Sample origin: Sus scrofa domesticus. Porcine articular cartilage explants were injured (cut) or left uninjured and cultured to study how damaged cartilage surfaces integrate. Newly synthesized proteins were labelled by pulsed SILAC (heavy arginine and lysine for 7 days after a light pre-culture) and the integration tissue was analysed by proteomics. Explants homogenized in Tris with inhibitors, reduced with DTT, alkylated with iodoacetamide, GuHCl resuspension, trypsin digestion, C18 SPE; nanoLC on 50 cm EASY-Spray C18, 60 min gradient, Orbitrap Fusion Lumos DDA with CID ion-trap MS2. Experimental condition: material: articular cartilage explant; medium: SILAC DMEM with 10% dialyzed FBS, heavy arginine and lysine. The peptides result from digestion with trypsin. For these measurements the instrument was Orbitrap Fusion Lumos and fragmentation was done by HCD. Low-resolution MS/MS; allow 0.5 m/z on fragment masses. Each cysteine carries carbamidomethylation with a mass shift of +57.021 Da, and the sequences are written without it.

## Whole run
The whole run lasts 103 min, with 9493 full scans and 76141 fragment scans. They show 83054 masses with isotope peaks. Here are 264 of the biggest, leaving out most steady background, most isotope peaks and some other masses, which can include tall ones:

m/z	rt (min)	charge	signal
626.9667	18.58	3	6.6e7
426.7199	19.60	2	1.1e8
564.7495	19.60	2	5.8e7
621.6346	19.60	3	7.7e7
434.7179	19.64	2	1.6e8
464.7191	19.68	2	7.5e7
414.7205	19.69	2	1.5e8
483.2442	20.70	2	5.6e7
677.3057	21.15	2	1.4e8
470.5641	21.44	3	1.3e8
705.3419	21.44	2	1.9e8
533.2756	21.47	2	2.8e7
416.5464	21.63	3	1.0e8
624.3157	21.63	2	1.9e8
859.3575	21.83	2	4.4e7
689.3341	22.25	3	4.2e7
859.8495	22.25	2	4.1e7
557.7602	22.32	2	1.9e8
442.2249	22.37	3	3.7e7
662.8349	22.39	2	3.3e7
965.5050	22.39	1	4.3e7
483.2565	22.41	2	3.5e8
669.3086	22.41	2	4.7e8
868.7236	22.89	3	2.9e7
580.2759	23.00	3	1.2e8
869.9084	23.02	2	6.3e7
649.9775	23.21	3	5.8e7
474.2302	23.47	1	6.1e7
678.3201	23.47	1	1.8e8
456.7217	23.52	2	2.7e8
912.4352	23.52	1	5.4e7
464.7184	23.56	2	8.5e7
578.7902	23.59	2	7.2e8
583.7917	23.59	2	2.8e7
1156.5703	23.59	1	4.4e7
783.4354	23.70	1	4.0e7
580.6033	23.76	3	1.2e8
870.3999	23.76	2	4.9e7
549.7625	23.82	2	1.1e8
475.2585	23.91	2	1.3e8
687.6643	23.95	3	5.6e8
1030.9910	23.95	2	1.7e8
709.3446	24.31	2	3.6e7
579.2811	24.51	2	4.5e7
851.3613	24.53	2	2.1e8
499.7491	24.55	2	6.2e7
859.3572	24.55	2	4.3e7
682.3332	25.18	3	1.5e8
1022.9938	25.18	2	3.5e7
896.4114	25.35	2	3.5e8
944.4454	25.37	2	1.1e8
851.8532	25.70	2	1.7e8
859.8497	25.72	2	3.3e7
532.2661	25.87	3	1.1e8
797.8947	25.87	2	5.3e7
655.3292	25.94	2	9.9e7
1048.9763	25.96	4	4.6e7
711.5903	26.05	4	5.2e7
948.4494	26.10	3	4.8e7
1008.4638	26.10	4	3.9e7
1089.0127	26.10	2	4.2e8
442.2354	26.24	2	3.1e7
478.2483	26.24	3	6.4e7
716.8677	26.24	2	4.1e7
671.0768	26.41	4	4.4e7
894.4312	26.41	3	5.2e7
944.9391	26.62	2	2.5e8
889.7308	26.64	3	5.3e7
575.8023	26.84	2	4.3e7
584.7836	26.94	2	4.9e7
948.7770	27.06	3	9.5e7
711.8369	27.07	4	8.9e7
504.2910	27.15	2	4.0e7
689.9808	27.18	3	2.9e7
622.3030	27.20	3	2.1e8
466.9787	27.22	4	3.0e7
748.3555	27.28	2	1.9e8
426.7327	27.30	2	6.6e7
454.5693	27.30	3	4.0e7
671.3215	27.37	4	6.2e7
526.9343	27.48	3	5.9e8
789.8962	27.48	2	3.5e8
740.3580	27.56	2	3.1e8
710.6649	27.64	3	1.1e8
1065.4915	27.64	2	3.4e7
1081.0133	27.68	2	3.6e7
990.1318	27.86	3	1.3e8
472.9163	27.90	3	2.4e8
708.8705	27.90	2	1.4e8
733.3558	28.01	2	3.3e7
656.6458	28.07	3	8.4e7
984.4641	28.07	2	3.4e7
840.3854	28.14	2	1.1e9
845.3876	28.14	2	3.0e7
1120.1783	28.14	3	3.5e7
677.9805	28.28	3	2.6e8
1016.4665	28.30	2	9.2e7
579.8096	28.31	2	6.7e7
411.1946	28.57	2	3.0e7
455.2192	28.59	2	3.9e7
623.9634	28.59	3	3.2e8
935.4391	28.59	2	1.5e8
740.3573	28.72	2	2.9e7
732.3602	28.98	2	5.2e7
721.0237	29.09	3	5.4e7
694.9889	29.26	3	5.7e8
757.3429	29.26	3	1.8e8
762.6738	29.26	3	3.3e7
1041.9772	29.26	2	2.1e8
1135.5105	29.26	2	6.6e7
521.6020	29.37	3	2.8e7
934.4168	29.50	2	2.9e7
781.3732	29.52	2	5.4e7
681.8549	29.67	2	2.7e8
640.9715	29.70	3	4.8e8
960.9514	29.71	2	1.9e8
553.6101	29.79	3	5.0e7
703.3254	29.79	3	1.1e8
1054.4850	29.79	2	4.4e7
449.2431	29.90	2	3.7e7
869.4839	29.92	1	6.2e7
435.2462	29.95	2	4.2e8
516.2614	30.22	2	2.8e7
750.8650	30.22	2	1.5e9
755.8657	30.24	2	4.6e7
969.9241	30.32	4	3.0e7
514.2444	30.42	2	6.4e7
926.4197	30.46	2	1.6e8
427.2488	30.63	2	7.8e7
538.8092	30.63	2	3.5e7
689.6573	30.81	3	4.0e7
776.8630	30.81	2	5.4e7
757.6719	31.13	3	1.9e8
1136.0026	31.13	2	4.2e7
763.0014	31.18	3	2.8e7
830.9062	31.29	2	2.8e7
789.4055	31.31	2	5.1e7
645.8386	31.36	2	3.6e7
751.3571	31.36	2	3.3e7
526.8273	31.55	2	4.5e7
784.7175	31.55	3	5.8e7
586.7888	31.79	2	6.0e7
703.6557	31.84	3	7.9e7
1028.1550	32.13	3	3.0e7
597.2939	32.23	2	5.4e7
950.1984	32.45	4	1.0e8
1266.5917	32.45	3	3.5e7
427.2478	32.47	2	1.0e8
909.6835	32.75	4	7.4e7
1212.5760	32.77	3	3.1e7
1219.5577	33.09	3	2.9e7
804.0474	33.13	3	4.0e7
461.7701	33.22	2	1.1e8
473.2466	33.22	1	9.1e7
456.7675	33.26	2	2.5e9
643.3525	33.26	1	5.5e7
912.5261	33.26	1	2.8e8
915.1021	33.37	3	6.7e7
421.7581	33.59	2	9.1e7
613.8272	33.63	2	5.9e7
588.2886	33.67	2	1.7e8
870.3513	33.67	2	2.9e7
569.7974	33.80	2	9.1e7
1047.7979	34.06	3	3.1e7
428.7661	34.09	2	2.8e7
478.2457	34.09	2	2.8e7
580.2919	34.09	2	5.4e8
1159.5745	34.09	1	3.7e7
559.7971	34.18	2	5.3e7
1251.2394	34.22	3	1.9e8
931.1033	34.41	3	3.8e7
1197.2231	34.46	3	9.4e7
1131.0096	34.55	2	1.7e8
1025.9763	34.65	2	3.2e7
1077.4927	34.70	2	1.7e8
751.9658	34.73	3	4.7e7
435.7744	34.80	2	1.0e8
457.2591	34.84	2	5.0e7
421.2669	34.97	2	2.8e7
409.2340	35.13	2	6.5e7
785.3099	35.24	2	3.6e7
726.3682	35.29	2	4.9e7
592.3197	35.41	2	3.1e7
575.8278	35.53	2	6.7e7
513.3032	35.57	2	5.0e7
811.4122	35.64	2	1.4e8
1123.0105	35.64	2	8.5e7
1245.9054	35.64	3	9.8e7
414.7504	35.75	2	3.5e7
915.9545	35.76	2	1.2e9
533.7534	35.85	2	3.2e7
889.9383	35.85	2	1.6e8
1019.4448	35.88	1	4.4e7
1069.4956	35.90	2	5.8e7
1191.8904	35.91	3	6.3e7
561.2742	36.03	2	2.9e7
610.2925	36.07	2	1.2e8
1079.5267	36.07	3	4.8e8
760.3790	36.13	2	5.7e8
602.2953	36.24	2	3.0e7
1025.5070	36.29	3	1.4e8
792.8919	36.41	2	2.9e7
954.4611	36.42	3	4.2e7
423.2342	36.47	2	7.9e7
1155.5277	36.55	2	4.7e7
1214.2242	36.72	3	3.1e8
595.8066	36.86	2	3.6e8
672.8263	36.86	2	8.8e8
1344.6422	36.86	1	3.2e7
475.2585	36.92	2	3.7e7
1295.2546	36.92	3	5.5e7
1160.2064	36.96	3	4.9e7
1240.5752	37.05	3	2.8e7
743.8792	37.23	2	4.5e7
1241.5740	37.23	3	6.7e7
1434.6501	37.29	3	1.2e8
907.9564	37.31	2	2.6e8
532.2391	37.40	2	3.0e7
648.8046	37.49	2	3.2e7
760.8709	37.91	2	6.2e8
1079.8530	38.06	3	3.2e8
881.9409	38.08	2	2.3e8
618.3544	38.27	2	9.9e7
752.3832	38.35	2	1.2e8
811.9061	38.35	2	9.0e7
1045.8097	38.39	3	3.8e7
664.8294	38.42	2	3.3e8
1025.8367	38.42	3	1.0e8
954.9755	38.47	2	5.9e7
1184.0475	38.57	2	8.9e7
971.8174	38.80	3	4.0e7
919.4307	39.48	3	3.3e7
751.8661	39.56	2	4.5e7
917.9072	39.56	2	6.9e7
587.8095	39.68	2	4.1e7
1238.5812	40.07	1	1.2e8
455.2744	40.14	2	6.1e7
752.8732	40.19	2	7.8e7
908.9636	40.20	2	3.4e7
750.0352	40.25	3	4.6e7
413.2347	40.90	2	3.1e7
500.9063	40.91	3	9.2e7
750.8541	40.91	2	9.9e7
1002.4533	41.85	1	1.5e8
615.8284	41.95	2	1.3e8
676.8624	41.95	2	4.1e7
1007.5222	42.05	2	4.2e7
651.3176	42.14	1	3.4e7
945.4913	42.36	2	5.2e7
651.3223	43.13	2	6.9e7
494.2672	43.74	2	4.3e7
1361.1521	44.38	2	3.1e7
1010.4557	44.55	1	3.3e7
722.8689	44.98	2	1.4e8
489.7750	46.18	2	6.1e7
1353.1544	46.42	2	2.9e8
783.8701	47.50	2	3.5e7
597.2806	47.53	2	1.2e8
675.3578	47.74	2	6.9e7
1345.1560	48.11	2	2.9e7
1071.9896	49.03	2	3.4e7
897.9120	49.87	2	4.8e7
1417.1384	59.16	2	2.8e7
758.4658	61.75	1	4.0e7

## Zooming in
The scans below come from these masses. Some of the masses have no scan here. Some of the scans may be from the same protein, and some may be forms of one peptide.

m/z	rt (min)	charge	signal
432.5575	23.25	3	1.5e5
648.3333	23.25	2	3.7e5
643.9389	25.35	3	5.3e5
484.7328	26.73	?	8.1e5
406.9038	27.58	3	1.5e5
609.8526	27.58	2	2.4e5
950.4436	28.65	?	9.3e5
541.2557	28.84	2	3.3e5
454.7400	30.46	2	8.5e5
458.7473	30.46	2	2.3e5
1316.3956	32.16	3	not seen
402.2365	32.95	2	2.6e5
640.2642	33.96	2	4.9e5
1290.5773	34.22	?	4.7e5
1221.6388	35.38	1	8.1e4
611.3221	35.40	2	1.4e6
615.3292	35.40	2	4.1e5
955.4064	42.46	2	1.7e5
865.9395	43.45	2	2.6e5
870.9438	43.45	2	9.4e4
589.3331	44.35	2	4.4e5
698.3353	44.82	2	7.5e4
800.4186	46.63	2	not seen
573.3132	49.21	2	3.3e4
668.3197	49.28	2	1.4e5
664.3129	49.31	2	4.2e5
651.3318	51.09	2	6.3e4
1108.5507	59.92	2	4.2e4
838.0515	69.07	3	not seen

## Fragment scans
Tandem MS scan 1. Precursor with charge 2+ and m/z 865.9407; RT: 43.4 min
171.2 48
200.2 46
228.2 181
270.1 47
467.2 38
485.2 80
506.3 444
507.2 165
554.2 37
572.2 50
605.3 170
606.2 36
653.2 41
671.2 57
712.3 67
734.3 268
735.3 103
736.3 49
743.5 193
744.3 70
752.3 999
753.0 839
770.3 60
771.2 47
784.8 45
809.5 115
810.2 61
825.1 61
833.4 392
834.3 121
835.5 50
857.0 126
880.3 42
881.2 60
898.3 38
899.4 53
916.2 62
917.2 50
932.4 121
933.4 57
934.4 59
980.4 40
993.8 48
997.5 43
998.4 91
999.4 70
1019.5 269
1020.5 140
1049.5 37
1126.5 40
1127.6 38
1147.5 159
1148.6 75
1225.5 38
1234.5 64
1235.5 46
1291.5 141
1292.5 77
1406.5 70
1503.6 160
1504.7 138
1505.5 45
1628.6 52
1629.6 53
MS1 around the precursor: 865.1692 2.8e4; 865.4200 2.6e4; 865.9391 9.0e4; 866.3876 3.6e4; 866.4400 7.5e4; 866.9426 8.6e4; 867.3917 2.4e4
Labelled peaks: y14++ = 752.3, y4+ = 506.3, y7+ = 833.4, y9+ = 1019.5, y6+ = 734.3, y14-H2O++ = 743.5, b2+ or y2-H2O+ = 228.2, y5+ = 605.3, y4+ 13C = 507.2, y14+ = 1503.6, y10+ = 1147.5, y12+ = 1291.5, y9+ 13C = 1020.5, y14+ 13C = 1504.7, prec-H2O++ = 857.0, y8+ = 932.4, y7+ 13C = 834.3, y15++ = 809.5, y6+ 13C = 735.3, y12+ 13C = 1292.5, y10+ 13C = 1148.6, y13+ = 1406.5, b7+ = 712.3, y11+ = 1234.5, y8+ 13C = 933.4, y11+ 13C = 1235.5, a2+ = 200.2, b10+ = 997.5, b9-H2O+ = 880.3, b10-NH3+ = 980.4, b11+ = 1126.5, b9+ = 898.3, b12+ = 1225.5, y5+ 13C = 606.2
Possible peptides:
1. INPDGSQSVVEVPYAR - 0.99
Source protein: Canopy FGF signaling regulator 2 (CNPY2, A0A8D1D8B1)

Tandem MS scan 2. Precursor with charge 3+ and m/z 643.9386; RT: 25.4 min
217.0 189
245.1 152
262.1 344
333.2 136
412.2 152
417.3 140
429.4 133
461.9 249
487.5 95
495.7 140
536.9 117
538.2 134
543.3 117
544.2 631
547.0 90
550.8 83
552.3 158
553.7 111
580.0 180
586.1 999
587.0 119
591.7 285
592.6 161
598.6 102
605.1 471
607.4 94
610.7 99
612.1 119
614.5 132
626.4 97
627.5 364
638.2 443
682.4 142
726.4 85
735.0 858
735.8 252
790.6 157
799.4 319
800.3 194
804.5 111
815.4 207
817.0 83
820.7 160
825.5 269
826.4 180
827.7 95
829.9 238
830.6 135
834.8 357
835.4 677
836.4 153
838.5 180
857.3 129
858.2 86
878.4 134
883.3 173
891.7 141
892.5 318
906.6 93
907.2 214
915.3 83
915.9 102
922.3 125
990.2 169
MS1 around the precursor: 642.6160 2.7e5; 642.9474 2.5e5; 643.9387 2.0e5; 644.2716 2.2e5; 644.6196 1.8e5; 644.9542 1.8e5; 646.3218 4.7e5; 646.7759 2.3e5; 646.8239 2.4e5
Labelled peaks: y13++ = 735.0, y11++ = 627.5, y15++ = 834.8, b2+ = 262.1, y14++ = 799.4, y8++ = 461.9, y4+ = 412.2, b2-NH3+ = 245.1, b3+ = 333.2, y8+ = 922.3
Possible peptides:
1. FNAESQGCNHEEDAGVR[Label:13C(6)15N(4)] - 0.99
Source protein: Lysyl oxidase homolog (LOXL2, A0A8D0UAH5)

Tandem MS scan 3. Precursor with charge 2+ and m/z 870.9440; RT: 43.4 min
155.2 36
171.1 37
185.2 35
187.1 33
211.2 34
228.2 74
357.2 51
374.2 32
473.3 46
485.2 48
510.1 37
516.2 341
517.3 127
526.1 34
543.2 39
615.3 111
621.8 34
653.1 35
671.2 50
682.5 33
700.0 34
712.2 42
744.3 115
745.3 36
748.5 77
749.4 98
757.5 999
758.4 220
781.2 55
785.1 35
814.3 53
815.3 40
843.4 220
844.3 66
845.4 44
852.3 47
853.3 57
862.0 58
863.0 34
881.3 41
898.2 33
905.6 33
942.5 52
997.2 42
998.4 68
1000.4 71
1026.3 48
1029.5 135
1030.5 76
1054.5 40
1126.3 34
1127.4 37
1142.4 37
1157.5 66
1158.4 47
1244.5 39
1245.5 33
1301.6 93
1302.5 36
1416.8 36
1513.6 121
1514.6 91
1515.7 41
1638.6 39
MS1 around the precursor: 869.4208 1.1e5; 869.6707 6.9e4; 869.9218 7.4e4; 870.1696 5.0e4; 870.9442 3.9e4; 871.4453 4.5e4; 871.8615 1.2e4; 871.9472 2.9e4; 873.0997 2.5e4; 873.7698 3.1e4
Compared with scan 1, this peptide measures about 10.01 Da heavier. Shared peaks include that scan's b7+, b9+ and b11+. Shifted by that mass: that scan's y4+ to 516.2, y5+ to 615.3, y6+ to 744.3, y7+ to 843.4, y8+ to 942.5.
Labelled peaks: y14++ = 757.5, y4+ = 516.2, y7+ = 843.4, y9+ = 1029.5, y4+ 13C = 517.3, y14+ = 1513.6, y6+ = 744.3, y5+ = 615.3, y12+ = 1301.6, y14+ 13C = 1514.6, y9+ 13C = 1030.5, b2+ = 228.2, y7+ 13C = 844.3, y10+ = 1157.5, prec-H2O++ = 862.0, b8-H2O+ = 781.2, y15++ = 814.3, y8+ = 942.5, y10+ 13C = 1158.4, b7+ = 712.2, b9-NH3+ = 881.3, y11+ = 1244.5, y6+ 13C = 745.3, y12+ 13C = 1302.5, y1+ = 185.2, b2-NH3+ = 211.2, b11+ = 1126.3, y11+ 13C = 1245.5, b9+ = 898.2
Possible peptides:
1. INPDGSQSVVEVPYAR[Label:13C(6)15N(4)] - 0.99
Source protein: Canopy FGF signaling regulator 2 (CNPY2, A0A8D1D8B1)

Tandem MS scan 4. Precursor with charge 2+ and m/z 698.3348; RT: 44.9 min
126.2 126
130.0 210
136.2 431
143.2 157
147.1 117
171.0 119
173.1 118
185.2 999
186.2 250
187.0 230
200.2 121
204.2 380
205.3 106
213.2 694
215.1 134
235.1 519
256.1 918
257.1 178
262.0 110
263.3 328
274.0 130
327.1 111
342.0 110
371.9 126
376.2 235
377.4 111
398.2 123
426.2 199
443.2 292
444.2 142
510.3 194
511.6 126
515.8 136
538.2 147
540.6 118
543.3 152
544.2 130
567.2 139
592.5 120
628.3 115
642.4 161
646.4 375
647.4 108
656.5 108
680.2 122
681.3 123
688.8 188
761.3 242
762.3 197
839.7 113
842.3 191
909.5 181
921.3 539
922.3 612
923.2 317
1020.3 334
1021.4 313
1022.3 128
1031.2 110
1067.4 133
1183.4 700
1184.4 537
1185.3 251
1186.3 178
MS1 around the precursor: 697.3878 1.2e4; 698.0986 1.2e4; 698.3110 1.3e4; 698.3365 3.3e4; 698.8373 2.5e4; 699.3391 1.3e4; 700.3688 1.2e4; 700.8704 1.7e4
Labelled peaks: a2+ = 185.2, y10+ = 1183.4, b2+ = 213.2, y8+ = 921.3, y10+ 13C = 1184.4, immonium Y = 136.2, y6+ = 646.4, y9+ = 1020.3, y7+ = 761.3, b3+ = 376.2, y1-NH3+ = 130.0, y10++ = 592.5, y1+ = 147.1, y6-H2O+ = 628.3, y2+ = 262.0, y6+ 13C = 647.4
Possible peptides:
1. LVYVCDPVMGDK - 0.95
Source protein: Pyridoxal kinase (PDXK, O46560)

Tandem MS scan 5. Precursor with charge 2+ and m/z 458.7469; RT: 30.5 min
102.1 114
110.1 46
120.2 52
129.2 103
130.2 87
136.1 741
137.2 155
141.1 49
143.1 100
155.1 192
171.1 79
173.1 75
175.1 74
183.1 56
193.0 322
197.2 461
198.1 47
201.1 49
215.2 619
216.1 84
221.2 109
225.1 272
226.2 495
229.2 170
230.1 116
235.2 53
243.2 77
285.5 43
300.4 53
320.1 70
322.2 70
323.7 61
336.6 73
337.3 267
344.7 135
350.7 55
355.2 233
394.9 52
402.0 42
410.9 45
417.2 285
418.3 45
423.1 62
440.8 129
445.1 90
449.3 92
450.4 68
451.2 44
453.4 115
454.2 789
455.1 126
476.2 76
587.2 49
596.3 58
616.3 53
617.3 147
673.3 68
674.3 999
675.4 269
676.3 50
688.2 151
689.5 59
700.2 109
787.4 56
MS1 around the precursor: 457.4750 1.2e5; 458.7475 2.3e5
Labelled peaks: y6+ = 674.3, y4+ = 454.2, immonium Y = 136.1, a2+ = 215.2, y2+ = 226.2, b2-H2O+ = 225.1, y6+ 13C = 675.4, y3+ = 355.2, y1+ = 155.1, y5+ = 617.3, y4+ 13C = 455.1, a1+ = 102.1, b4-H2O+ = 445.1, b2+ = 243.2, b6-H2O+ = 673.3, y7+ = 787.4
Possible peptides:
1. ELGYVEAK[Label:13C(6)15N(2)] - 0.99
Source protein: Lysyl oxidase homolog (LOXL2, A0A8D0UAH5)

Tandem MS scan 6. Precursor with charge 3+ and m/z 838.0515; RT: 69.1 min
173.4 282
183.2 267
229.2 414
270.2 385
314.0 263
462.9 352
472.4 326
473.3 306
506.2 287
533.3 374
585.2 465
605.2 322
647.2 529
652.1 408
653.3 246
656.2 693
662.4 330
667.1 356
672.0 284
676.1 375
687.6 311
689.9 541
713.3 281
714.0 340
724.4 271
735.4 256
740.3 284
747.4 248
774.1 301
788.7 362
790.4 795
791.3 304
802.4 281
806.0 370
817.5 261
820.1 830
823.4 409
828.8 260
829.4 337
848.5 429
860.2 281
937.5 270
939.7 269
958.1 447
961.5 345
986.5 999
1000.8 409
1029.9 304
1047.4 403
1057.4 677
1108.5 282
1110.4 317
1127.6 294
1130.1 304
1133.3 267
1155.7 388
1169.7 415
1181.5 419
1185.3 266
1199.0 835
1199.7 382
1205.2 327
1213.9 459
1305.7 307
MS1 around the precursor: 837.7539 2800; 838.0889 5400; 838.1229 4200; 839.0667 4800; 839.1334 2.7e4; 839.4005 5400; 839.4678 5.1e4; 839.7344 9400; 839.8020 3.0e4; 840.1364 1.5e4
Labelled peaks: no ion series assigned
Possible peptides: no reliable match

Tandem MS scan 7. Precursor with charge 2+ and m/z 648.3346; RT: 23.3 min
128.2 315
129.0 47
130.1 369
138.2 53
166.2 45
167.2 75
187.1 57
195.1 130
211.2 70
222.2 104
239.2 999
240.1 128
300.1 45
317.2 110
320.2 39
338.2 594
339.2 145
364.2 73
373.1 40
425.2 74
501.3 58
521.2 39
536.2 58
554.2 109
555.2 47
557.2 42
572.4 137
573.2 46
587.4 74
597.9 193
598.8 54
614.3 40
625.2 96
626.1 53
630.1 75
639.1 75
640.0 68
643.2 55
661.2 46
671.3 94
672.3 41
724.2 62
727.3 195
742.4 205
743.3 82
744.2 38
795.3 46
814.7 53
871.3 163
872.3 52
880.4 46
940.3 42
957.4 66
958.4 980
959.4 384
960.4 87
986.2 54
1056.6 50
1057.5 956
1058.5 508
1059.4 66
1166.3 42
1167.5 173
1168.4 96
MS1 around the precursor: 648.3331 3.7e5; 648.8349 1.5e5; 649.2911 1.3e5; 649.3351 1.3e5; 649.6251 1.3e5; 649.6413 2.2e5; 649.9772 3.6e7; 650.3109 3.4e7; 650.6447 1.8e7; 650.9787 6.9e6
Labelled peaks: b2+ = 239.2, y9+ = 958.4, y10+ = 1057.5, b3+ = 338.2, y10+ 13C = 1058.5, y9+ 13C = 959.4, y7+ = 742.4, y11++ = 597.9, y8+ = 871.3, y5+ = 572.4, b5+ = 554.2, b6+ = 625.2, y6+ = 671.3, y7+ 13C = 743.3, y1-H2O+ = 167.2, b4+ = 425.2, a2+ = 211.2, y4+ = 501.3, b5-H2O+ = 536.2, y8+ 13C = 872.3, b8+ = 795.3, y5+ 13C = 573.2, y9-H2O+ = 940.3, y6+ 13C = 672.3, y3+ = 373.1, b3-H2O+ = 320.2
Possible peptides:
1. THVSEAVAQSTR[Label:13C(6)15N(4)] - 0.99
Source protein: a variant or close relative of Triosephosphate isomerase (TPI1, Q29371)

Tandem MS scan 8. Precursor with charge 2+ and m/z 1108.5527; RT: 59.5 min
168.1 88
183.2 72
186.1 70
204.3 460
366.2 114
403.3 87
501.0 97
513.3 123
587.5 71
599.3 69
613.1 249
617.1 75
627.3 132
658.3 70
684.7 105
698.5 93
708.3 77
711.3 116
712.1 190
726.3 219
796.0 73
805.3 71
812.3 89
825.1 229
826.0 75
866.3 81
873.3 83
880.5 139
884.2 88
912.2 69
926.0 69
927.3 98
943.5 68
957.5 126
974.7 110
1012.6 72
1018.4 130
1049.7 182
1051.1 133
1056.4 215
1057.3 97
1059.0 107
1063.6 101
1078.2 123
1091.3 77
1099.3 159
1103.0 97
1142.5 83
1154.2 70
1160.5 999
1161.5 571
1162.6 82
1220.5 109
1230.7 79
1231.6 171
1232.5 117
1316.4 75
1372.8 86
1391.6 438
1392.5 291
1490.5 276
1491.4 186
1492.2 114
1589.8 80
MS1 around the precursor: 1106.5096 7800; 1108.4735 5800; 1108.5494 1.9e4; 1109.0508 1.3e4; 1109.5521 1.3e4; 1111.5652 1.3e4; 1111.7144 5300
Labelled peaks: y10+ = 1160.5, y10+ 13C = 1161.5, y12+ = 1391.6, y12+ 13C = 1392.5, b7+ = 726.3, b10+ = 1056.4, y11+ = 1231.6, prec-H2O++ = 1099.3, b6+ = 627.3, a9+ = 957.5, y9+ = 1063.6, b10+ 13C = 1057.3, y1-NH3+ = 168.1, y3+ = 403.3, y10-H2O+ = 1142.5, y14+ = 1589.8, b7-H2O+ = 708.3, a2+ = 183.2, a6+ = 599.3
Possible peptides:
1. LPADTEVVCAPPTAYIDFAR[Label:13C(6)15N(4)] - 0.90
Source protein: Triosephosphate isomerase (TPI1, Q29371)

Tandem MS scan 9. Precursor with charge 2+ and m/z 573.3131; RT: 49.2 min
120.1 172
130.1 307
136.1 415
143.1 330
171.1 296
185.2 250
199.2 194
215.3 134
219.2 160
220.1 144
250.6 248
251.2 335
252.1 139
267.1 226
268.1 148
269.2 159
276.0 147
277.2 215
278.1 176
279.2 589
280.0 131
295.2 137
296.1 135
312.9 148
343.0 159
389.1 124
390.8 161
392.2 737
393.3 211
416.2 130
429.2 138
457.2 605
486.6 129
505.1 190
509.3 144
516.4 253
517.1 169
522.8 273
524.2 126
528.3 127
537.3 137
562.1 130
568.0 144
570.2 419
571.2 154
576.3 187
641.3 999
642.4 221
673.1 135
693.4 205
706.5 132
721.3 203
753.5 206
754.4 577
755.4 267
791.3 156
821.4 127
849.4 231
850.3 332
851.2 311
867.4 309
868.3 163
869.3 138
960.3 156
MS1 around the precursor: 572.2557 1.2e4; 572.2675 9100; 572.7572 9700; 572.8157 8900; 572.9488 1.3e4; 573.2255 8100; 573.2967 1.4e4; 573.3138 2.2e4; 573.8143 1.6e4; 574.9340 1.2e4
Labelled peaks: y6+ = 641.3, b3+ = 392.2, y4+ = 457.2, b2+ = 279.2, y7+ = 754.4, y5+ = 570.2, immonium Y = 136.1, a2+ = 251.2, y8+ = 867.4, y7+ 13C = 755.4, y1+ = 185.2, y6+ 13C = 642.4, b3+ 13C = 393.3, b4+ = 505.1, b5+ = 576.3, y8+ 13C = 868.3, y5+ 13C = 571.2, y2-H2O+ = 295.2
Possible peptides:
1. DYLIALGSQR[Label:13C(6)15N(4)] - 0.99
Source protein: Pyridoxal kinase (PDXK, O46560)

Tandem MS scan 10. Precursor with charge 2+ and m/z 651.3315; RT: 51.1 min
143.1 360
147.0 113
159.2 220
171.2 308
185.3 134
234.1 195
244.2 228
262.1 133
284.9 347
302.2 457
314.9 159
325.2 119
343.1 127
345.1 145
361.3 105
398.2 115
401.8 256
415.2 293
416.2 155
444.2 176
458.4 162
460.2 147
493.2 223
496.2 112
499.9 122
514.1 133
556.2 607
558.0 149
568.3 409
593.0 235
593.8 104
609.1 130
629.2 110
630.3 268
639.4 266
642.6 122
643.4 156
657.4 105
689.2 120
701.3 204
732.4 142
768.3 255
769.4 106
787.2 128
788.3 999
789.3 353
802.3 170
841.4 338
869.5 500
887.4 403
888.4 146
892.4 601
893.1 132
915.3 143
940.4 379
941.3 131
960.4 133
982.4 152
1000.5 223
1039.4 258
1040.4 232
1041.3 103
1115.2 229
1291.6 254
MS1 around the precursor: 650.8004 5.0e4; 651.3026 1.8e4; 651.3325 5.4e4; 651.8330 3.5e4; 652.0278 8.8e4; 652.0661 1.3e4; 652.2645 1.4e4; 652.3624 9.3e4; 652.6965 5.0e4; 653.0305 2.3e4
Labelled peaks: y7+ = 788.3, b2+ = 302.2, y8+ = 887.4, y7+ 13C = 789.3, b3+ = 415.2, y5+ = 630.3, y9+ = 1000.5, y6+ = 701.3, y3+ = 444.2, y8+ 13C = 888.4, y2+ = 345.1, b4+ = 514.1, b4-H2O+ = 496.2
Possible peptides:
1. WDLVSASVVCR[Label:13C(6)15N(4)] - 0.99
Source protein: Lysyl oxidase homolog (LOXL2, A0A8D0UAH5)

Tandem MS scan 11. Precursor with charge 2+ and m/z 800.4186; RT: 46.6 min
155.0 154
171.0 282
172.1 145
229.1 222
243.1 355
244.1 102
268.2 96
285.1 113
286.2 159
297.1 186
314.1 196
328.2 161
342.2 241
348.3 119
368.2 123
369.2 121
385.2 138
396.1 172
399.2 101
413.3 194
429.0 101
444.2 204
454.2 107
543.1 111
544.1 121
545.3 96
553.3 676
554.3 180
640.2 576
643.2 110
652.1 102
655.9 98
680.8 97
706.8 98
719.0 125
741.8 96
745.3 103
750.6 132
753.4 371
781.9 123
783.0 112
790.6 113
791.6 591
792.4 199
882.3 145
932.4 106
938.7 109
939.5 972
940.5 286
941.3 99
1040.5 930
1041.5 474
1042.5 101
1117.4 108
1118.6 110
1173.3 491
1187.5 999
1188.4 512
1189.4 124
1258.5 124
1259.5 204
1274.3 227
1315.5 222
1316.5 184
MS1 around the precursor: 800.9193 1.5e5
Labelled peaks: y11+ = 1187.5, y9+ = 939.5, y10+ = 1040.5, y5+ = 553.3, prec-H2O++ = 791.6, y6+ = 640.2, y11+ 13C = 1188.4, y10+ 13C = 1041.5, y7+ = 753.4, y9+ 13C = 940.5, b2+ = 171.0, b4+ = 342.2, b14-NH3+ or y13+ = 1315.5, a4+ = 314.1, b5+ = 413.3, y5+ 13C = 554.3, b5-NH3+ = 396.1, y1+ = 155.0, y8+ = 882.3, a5+ = 385.2, y12+ = 1258.5, b3+ = 285.1, b7-H2O+ = 643.2, a10+ = 932.4, y3+ = 399.2, y2+ = 268.2
Possible peptides:
1. VANGAFTGEISPGMIK[Label:13C(6)15N(2)] - 0.99
Source protein: a variant or close relative of Triosephosphate isomerase (TPI1, Q29371)

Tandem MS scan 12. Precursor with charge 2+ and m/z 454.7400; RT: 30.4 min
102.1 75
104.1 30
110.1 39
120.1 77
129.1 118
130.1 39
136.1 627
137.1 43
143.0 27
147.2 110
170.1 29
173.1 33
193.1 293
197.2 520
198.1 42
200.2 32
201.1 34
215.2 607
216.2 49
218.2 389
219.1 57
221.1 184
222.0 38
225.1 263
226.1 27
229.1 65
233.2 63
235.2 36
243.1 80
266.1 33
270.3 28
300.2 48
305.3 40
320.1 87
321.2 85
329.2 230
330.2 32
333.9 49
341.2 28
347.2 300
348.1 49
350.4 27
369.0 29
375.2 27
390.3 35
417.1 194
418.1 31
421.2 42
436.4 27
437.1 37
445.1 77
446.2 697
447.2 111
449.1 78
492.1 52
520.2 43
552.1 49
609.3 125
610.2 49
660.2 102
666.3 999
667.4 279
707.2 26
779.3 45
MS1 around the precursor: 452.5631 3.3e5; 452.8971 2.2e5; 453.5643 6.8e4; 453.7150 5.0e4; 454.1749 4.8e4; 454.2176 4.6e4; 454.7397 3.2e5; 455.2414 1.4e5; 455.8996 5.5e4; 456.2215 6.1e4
Compared with scan 5, this peptide measures about 8.01 Da lighter. Recurring here: that scan's b2+. Shifted by that mass: scan 5's y1+ to 147.2, y2+ to 218.2, y3+ to 347.2, y5+ to 609.3, y6+ to 666.3.
Labelled peaks: y6+ = 666.3, immonium Y = 136.1, a2+ = 215.2, y2+ = 218.2, y3+ = 347.2, y6+ 13C = 667.4, b2-H2O+ = 225.1, y3-H2O+ = 329.2, y5+ = 609.3, y1-H2O+ = 129.1, y1+ = 147.2, b2+ = 243.1, b4-H2O+ = 445.1, a1+ = 102.1, y5+ 13C = 610.2, b3+ = 300.2, y2-H2O+ = 200.2
Possible peptides:
1. ELGYVEAK - 0.99
Source protein: Lysyl oxidase homolog (LOXL2, A0A8D0UAH5)

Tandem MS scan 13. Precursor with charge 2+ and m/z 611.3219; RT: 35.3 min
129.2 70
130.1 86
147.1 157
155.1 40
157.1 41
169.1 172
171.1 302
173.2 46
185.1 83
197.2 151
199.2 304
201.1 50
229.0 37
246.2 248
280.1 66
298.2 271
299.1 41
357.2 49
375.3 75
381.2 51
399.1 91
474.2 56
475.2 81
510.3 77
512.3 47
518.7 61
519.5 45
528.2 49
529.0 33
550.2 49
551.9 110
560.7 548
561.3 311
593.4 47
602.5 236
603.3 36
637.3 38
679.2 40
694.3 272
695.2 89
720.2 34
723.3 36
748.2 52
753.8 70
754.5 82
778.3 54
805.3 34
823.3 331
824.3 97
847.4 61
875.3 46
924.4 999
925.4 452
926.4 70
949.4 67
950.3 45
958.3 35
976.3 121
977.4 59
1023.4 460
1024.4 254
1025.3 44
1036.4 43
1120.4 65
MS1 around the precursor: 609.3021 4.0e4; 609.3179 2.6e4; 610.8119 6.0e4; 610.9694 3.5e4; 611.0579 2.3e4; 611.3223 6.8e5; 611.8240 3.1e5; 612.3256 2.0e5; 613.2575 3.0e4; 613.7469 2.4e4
Labelled peaks: y8+ = 924.4, y10++ = 560.7, y9+ = 1023.4, y8+ 13C = 925.4, y7+ = 823.3, b2+ = 199.2, a2+ = 171.1, y6+ = 694.3, b3+ = 298.2, y9+ 13C = 1024.4, y2+ = 246.2, prec-H2O++ = 602.5, y1+ = 147.1, b9+ = 976.3, y10-H2O++ = 551.9, y7+ 13C = 824.3, b4+ = 399.1, y6+ 13C = 695.2, y1-NH3+ = 130.1, b5-H2O+ = 510.3, y3+ = 375.3, y1-H2O+ = 129.2, b3-H2O+ = 280.1, y10+ = 1120.4, b8+ = 847.4, b9+ 13C = 977.4, y4+ = 474.2, b7+ = 748.2, b4-H2O+ = 381.2, b5+ = 528.2, y3-H2O+ = 357.2, y9++ = 512.3, y5+ = 637.3, y2-NH3+ = 229.0, b9-H2O+ = 958.3, y7-H2O+ = 805.3
Possible peptides:
1. TPVTEGYVEVK - 0.99
Source protein: Lysyl oxidase homolog (LOXL2, A0A8D0UAH5)

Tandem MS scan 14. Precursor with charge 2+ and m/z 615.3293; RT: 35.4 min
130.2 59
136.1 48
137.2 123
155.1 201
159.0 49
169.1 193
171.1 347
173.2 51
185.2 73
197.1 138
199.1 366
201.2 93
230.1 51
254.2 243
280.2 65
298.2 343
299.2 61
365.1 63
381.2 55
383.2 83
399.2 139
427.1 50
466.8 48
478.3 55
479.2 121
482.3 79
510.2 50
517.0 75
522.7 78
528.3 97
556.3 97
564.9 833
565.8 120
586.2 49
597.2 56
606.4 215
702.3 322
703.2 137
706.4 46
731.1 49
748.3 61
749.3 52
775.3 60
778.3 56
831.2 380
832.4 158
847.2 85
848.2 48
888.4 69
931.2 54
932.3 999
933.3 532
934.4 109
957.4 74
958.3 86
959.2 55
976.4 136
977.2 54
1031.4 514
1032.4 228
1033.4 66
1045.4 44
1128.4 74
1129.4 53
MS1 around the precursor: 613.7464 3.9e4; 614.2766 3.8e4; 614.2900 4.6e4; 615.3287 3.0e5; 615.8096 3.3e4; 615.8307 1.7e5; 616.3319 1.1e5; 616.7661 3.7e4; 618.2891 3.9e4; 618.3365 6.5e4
Compared with scan 13, the neutral mass is about 8.01 Da heavier. Shared peaks include scan 13's b2+, b3+, b4+, b5+, b7+, b8+ and b9+. Shifted by that mass: that scan's y1+ to 155.1, y2+ to 254.2, y3+ to 383.2, y4+ to 482.3, y6+ to 702.3.
Labelled peaks: y8+ = 932.3, y10++ = 564.9, y8+ 13C = 933.3, y9+ = 1031.4, y7+ = 831.2, b2+ = 199.1, a2+ = 171.1, b3+ = 298.2, y6+ = 702.3, y2+ = 254.2, y9+ 13C = 1032.4, prec-H2O++ = 606.4, y1+ = 155.1, y7+ 13C = 832.4, b4+ = 399.2, y6+ 13C = 703.2, b9+ = 976.4, y1-H2O+ = 137.2, b5+ = 528.3, b9-H2O+ = 958.3, b8+ = 847.2, y3+ = 383.2, y4+ = 482.3, y10+ = 1128.4, b3-H2O+ = 280.2, y3-H2O+ = 365.1, b7+ = 748.3, b4-H2O+ = 381.2, b9-H2O+ 13C = 959.2, b9+ 13C = 977.2, y10+ 13C = 1129.4, b5-H2O+ = 510.2, y8++ = 466.8, immonium Y = 136.1, b8+ 13C = 848.2
Possible peptides:
1. TPVTEGYVEVK[Label:13C(6)15N(2)] - 0.99
Source protein: Lysyl oxidase homolog (LOXL2, A0A8D0UAH5)

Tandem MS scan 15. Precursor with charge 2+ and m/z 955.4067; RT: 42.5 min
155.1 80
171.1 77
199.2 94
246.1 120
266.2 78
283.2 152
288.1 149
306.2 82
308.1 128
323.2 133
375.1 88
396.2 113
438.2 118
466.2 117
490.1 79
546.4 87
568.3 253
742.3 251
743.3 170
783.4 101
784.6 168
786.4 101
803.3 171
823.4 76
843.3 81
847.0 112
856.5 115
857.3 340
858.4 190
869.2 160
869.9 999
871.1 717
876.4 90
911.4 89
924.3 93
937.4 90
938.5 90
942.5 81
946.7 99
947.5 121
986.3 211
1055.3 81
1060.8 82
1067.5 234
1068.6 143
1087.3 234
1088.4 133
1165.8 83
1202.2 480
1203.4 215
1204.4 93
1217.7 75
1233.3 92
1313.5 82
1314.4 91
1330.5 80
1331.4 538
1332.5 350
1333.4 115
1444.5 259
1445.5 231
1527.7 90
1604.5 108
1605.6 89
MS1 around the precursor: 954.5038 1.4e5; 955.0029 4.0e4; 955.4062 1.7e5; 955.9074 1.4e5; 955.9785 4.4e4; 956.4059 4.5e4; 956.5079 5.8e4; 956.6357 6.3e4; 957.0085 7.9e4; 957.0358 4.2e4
Labelled peaks: y11+ = 1331.4, y10+ = 1202.2, y11+ 13C = 1332.5, y7+ = 857.3, y12+ = 1444.5, y5+ = 568.3, y9+ = 1087.3, y12+ 13C = 1445.5, y10+ 13C = 1203.4, y8+ = 986.3, y7+ 13C = 858.4, y2+ = 283.2, b3-H2O+ = 288.1, y9+ 13C = 1088.4, a4+ = 438.2, b4+ = 466.2, y3+ = 396.2, y13+ = 1604.5, b8+ = 924.3, y11-NH3+ or a11+ = 1314.4, y14++ = 876.4, y13+ 13C = 1605.6, b3+ = 306.2, y11-H2O+ = 1313.5, y1+ = 155.1, y2-NH3+ = 266.2, b7+ = 823.4
Possible peptides:
1. ASFCLEDTECEGDIQK[Label:13C(6)15N(2)] - 0.99
Source protein: Lysyl oxidase homolog (LOXL2, A0A8D0UAH5)

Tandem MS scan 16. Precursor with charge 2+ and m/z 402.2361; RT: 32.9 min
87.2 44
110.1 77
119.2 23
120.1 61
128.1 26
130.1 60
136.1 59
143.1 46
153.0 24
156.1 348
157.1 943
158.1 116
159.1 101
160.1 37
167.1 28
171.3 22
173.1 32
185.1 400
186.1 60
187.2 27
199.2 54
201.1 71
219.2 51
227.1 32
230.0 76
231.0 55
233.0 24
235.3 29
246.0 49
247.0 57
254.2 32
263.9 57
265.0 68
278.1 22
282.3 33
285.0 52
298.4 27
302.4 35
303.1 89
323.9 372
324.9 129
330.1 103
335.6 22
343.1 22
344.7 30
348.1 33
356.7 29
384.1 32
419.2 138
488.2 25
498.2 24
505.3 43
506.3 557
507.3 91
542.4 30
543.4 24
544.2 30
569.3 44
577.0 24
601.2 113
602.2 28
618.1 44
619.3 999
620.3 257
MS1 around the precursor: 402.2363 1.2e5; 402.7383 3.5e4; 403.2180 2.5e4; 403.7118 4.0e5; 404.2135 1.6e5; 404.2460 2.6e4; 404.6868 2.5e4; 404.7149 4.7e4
Labelled peaks: y5+ = 619.3, a2+ = 157.1, y4+ = 506.3, y1+ or b2+ = 185.1, y5+ 13C = 620.3, y3+ = 419.2, b6-H2O+ or y5-H2O+ = 601.2, y2-H2O+ = 330.1, y4+ 13C = 507.3, immonium Y = 136.1, y2+ = 348.1
Possible peptides:
1. AILSAYR[Label:13C(6)15N(4)] - 0.98
Source protein: Lysyl oxidase homolog (LOXL2, A0A8D0UAH5)

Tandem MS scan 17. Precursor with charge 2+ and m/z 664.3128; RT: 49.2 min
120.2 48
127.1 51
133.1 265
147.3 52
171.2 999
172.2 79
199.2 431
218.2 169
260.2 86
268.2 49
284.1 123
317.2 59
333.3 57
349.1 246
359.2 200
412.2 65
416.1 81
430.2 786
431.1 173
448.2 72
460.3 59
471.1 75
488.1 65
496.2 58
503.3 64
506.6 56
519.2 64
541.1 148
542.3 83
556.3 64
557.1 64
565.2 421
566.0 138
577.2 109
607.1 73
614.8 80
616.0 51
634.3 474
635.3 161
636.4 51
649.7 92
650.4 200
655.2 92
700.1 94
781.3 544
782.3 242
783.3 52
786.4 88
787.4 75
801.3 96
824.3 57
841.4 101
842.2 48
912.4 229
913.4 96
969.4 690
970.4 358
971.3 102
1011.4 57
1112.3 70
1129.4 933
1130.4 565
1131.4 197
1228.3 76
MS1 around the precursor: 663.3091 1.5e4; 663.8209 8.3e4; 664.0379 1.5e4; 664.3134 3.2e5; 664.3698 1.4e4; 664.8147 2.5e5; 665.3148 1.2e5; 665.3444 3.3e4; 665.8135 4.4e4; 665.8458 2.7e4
Labelled peaks: a2+ = 171.2, y10+ = 1129.4, y4+ = 430.2, y9+ = 969.4, y10+ 13C = 1130.4, y7+ = 781.3, y6+ = 634.3, b2+ = 199.2, y10++ = 565.2, y9+ 13C = 970.4, y7+ 13C = 782.3, y8+ = 912.4, b3+ = 359.2, y4+ 13C = 431.1, y6+ 13C = 635.3, y5+ = 577.2, y8+ 13C = 913.4, prec-H2O++ = 655.2, b4+ = 416.1, y11++ = 614.8, y4-H2O+ = 412.2, y10-H2O++ = 556.3, a5+ = 519.2, y3+ = 333.3, immonium F = 120.2
Possible peptides:
1. VVCGMFGFPGEK - 0.99
Source protein: Lysyl oxidase homolog (LOXL2, A0A8D0UAH5)

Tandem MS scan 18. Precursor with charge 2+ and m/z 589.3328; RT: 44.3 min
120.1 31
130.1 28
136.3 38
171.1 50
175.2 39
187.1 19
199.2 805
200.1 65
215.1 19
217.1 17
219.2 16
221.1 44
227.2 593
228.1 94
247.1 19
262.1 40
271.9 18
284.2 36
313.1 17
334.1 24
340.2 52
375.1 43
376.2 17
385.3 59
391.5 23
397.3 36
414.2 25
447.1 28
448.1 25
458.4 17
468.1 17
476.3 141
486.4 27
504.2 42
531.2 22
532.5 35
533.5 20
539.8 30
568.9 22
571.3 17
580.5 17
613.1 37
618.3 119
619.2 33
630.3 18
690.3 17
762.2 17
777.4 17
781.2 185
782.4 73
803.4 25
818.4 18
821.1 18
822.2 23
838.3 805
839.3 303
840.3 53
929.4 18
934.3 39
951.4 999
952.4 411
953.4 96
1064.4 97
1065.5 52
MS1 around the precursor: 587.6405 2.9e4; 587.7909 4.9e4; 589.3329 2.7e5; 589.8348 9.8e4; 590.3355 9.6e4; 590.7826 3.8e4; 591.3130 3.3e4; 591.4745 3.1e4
Labelled peaks: y8+ = 951.4, a2+ = 199.2, y7+ = 838.3, b2+ = 227.2, y8+ 13C = 952.4, y7+ 13C = 839.3, y6+ = 781.2, y8++ = 476.3, y5+ = 618.3, y9+ = 1064.4, y6+ 13C = 782.4, y9+ 13C = 1065.5, b3+ = 340.2, y3+ = 375.1, y4+ = 504.2, y2+ = 262.1, b4+ = 397.3, y5+ 13C = 619.2, b7+ = 803.4
Possible peptides:
1. ILLGYNEISR - 0.99
Source protein: Osteomodulin (OMD, A0A4X1U000)

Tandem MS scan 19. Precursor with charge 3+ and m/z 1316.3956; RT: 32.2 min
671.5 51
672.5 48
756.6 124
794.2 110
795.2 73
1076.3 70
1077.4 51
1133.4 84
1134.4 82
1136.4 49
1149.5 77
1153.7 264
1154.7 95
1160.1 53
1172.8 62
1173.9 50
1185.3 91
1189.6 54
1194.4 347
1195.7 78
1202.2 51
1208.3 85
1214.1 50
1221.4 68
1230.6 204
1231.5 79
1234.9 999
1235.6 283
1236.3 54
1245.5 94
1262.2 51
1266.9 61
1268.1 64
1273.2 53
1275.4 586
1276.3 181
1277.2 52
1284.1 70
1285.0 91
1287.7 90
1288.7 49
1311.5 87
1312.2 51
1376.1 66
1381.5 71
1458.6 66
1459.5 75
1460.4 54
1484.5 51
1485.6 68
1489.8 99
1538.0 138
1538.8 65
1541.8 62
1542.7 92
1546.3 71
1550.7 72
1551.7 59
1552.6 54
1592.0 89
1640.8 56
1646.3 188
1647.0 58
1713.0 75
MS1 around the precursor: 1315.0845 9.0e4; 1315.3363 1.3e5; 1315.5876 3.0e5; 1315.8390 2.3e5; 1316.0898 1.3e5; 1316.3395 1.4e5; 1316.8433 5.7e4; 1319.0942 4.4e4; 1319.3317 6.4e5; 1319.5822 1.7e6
Labelled peaks: y11-NH3+ = 1153.7, y11-NH3+ 13C = 1154.7, y24++ = 1245.5, b11+ = 1133.4, b24++ = 1214.1
Possible peptides:
1. QGVAAARPERPVQPPLARVHAAPGPRPPAAPRPGFAMR - 0.20
2. LSCVPVLIFANKQDLLTAAPASEIAEGLNLHTIRDR picked at isotope +1 - 0.15
3. something else - 0.65
Different peptides fit this precursor.

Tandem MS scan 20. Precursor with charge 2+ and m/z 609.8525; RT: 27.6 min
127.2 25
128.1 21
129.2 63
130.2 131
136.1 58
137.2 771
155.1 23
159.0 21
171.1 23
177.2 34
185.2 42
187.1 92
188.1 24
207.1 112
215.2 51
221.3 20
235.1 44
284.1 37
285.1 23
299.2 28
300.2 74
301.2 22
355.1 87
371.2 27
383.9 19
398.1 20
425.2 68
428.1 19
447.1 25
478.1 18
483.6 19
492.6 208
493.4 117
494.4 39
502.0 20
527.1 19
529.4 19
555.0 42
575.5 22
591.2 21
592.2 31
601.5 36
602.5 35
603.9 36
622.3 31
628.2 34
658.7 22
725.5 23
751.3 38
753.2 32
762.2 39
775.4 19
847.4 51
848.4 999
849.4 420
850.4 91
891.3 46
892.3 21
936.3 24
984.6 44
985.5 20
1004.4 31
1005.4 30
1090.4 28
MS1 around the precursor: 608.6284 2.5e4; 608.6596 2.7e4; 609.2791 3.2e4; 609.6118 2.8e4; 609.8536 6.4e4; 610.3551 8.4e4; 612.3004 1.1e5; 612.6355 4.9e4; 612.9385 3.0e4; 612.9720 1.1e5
Labelled peaks: y7+ = 848.4, y7+ 13C = 849.4, y8++ = 492.6, a2+ = 207.1, immonium Y = 136.1, b2+ = 235.1, y8+ = 984.6, y1+ = 185.2, y4+ = 494.4, y2+ = 284.1, b3+ = 371.2, b6+ = 725.5, y8+ 13C = 985.5
Possible peptides:
1. AYK[Label:13C(6)15N(2)]PEQPLVR[Label:13C(6)15N(4)] - 0.99
Source protein: Lysyl oxidase homolog (LOXL2, A0A8D0UAH5)

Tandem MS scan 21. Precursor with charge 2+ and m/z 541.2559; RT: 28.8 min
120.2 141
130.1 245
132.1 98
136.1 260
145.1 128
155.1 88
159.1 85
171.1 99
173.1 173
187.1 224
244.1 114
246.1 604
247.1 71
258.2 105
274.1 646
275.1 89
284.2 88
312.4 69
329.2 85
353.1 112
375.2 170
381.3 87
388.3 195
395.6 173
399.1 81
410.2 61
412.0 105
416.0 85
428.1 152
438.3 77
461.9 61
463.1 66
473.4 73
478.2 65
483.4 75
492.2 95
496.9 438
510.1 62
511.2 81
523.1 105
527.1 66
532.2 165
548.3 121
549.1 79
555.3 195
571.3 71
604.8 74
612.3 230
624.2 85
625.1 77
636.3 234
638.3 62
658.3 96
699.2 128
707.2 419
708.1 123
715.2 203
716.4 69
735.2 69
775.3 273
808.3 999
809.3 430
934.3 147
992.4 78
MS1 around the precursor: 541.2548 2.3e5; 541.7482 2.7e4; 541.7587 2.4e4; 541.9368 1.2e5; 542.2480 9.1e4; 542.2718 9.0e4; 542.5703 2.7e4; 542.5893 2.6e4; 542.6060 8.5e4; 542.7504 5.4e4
Labelled peaks: y8+ = 808.3, b2+ = 274.1, a2+ = 246.1, y8+ 13C = 809.3, y7+ or b7+ = 707.2, immonium Y = 136.1, y6+ = 636.3, b3+ or y3+ = 375.2, b4-H2O+ = 428.1, y1+ = 155.1, immonium W = 159.1
Possible peptides:
1. SWTASSSYGK[Label:13C(6)15N(2)] - 0.99
Source protein: Lysyl oxidase homolog (LOXL2, A0A8D0UAH5)

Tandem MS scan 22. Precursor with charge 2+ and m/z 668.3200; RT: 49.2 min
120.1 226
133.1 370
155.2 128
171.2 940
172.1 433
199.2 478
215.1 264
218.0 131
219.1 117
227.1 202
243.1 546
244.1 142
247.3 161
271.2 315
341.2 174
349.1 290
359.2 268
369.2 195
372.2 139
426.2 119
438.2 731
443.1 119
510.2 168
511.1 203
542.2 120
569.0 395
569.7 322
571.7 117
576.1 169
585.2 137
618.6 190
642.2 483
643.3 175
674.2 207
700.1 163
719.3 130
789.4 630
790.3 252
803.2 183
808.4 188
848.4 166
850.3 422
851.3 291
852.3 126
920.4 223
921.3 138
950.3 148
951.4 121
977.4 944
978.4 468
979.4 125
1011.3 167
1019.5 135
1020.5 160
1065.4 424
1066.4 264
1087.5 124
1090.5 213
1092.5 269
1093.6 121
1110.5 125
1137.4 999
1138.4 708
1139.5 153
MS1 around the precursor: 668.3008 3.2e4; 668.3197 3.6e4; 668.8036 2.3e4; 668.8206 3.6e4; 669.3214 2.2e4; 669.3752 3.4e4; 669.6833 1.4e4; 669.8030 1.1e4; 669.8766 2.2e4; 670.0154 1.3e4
Relative to scan 17, the neutral mass is about 8.01 Da heavier. Recurring here: that scan's b2+ and b3+. Moved by the same mass: scan 17's y3+ to 341.2, y4+ to 438.2, y5+ to 585.2, y6+ to 642.2, y7+ to 789.4.
Labelled peaks: y10+ = 1137.4, y9+ = 977.4, a2+ = 171.2, y4+ = 438.2, y10+ 13C = 1138.4, y7+ = 789.4, y6+ = 642.2, b2+ = 199.2, y9+ 13C = 978.4, b3+ = 359.2, y7+ 13C = 790.3, immonium F = 120.1, y8+ = 920.4, y6+ 13C = 643.3, y3+ = 341.2, y8+ 13C = 921.3, y5+ = 585.2, y1+ = 155.2
Possible peptides:
1. VVCGMFGFPGEK[Label:13C(6)15N(2)] - 0.99
Source protein: Lysyl oxidase homolog (LOXL2, A0A8D0UAH5)

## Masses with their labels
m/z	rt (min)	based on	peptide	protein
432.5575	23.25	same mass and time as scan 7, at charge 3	THVSEAVAQSTR[Label:13C(6)15N(4)]	a variant or close relative of TPI1
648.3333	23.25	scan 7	THVSEAVAQSTR[Label:13C(6)15N(4)]	a variant or close relative of TPI1
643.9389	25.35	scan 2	FNAESQGCNHEEDAGVR[Label:13C(6)15N(4)]	LOXL2
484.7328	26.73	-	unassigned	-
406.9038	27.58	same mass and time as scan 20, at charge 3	AYK[Label:13C(6)15N(2)]PEQPLVR[Label:13C(6)15N(4)]	LOXL2
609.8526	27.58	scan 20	AYK[Label:13C(6)15N(2)]PEQPLVR[Label:13C(6)15N(4)]	LOXL2
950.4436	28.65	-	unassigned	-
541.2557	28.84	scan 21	SWTASSSYGK[Label:13C(6)15N(2)]	LOXL2
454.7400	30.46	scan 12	ELGYVEAK	LOXL2
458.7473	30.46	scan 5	ELGYVEAK[Label:13C(6)15N(2)]	LOXL2
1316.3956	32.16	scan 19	QGVAAARPERPVQPPLARVHAAPGPRPPAAPRPGFAMR (only a guess)	-
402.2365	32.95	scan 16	AILSAYR[Label:13C(6)15N(4)]	LOXL2
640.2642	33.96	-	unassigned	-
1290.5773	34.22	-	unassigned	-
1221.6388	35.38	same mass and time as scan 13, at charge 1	TPVTEGYVEVK	LOXL2
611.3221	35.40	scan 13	TPVTEGYVEVK	LOXL2
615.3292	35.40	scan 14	TPVTEGYVEVK[Label:13C(6)15N(2)]	LOXL2
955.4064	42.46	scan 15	ASFCLEDTECEGDIQK[Label:13C(6)15N(2)]	LOXL2
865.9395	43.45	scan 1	INPDGSQSVVEVPYAR	CNPY2
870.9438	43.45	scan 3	INPDGSQSVVEVPYAR[Label:13C(6)15N(4)]	CNPY2
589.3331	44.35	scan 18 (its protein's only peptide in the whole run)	ILLGYNEISR	OMD (rests on one peptide)
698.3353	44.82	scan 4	LVYVCDPVMGDK	PDXK
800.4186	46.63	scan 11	VANGAFTGEISPGMIK[Label:13C(6)15N(2)]	a variant or close relative of TPI1
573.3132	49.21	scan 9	DYLIALGSQR[Label:13C(6)15N(4)]	PDXK
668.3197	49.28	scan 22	VVCGMFGFPGEK[Label:13C(6)15N(2)]	LOXL2
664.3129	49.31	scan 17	VVCGMFGFPGEK	LOXL2
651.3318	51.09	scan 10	WDLVSASVVCR[Label:13C(6)15N(4)]	LOXL2
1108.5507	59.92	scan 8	LPADTEVVCAPPTAYIDFAR[Label:13C(6)15N(4)]	TPI1
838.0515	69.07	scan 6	unassigned	-

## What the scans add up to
- Scans 2, 5, 10, 12, 13, 14, 15, 16, 17, 20, 21 and 22: 9 peptides of Lysyl oxidase homolog (LOXL2, A0A8D0UAH5). These scans cover residues 99-116, 190-196, 199-209, 229-240, 318-327, 355-365, 407-423 and 653-668 of its 773 residues.
- Scans 4 and 9: 2 peptides of Pyridoxal kinase (PDXK, O46560). These scans cover residues 118-129 and 207-216 of its 322 residues.
- Scans 7, 8 and 11: 3 peptides of Triosephosphate isomerase (TPI1, Q29371) or of its close relatives.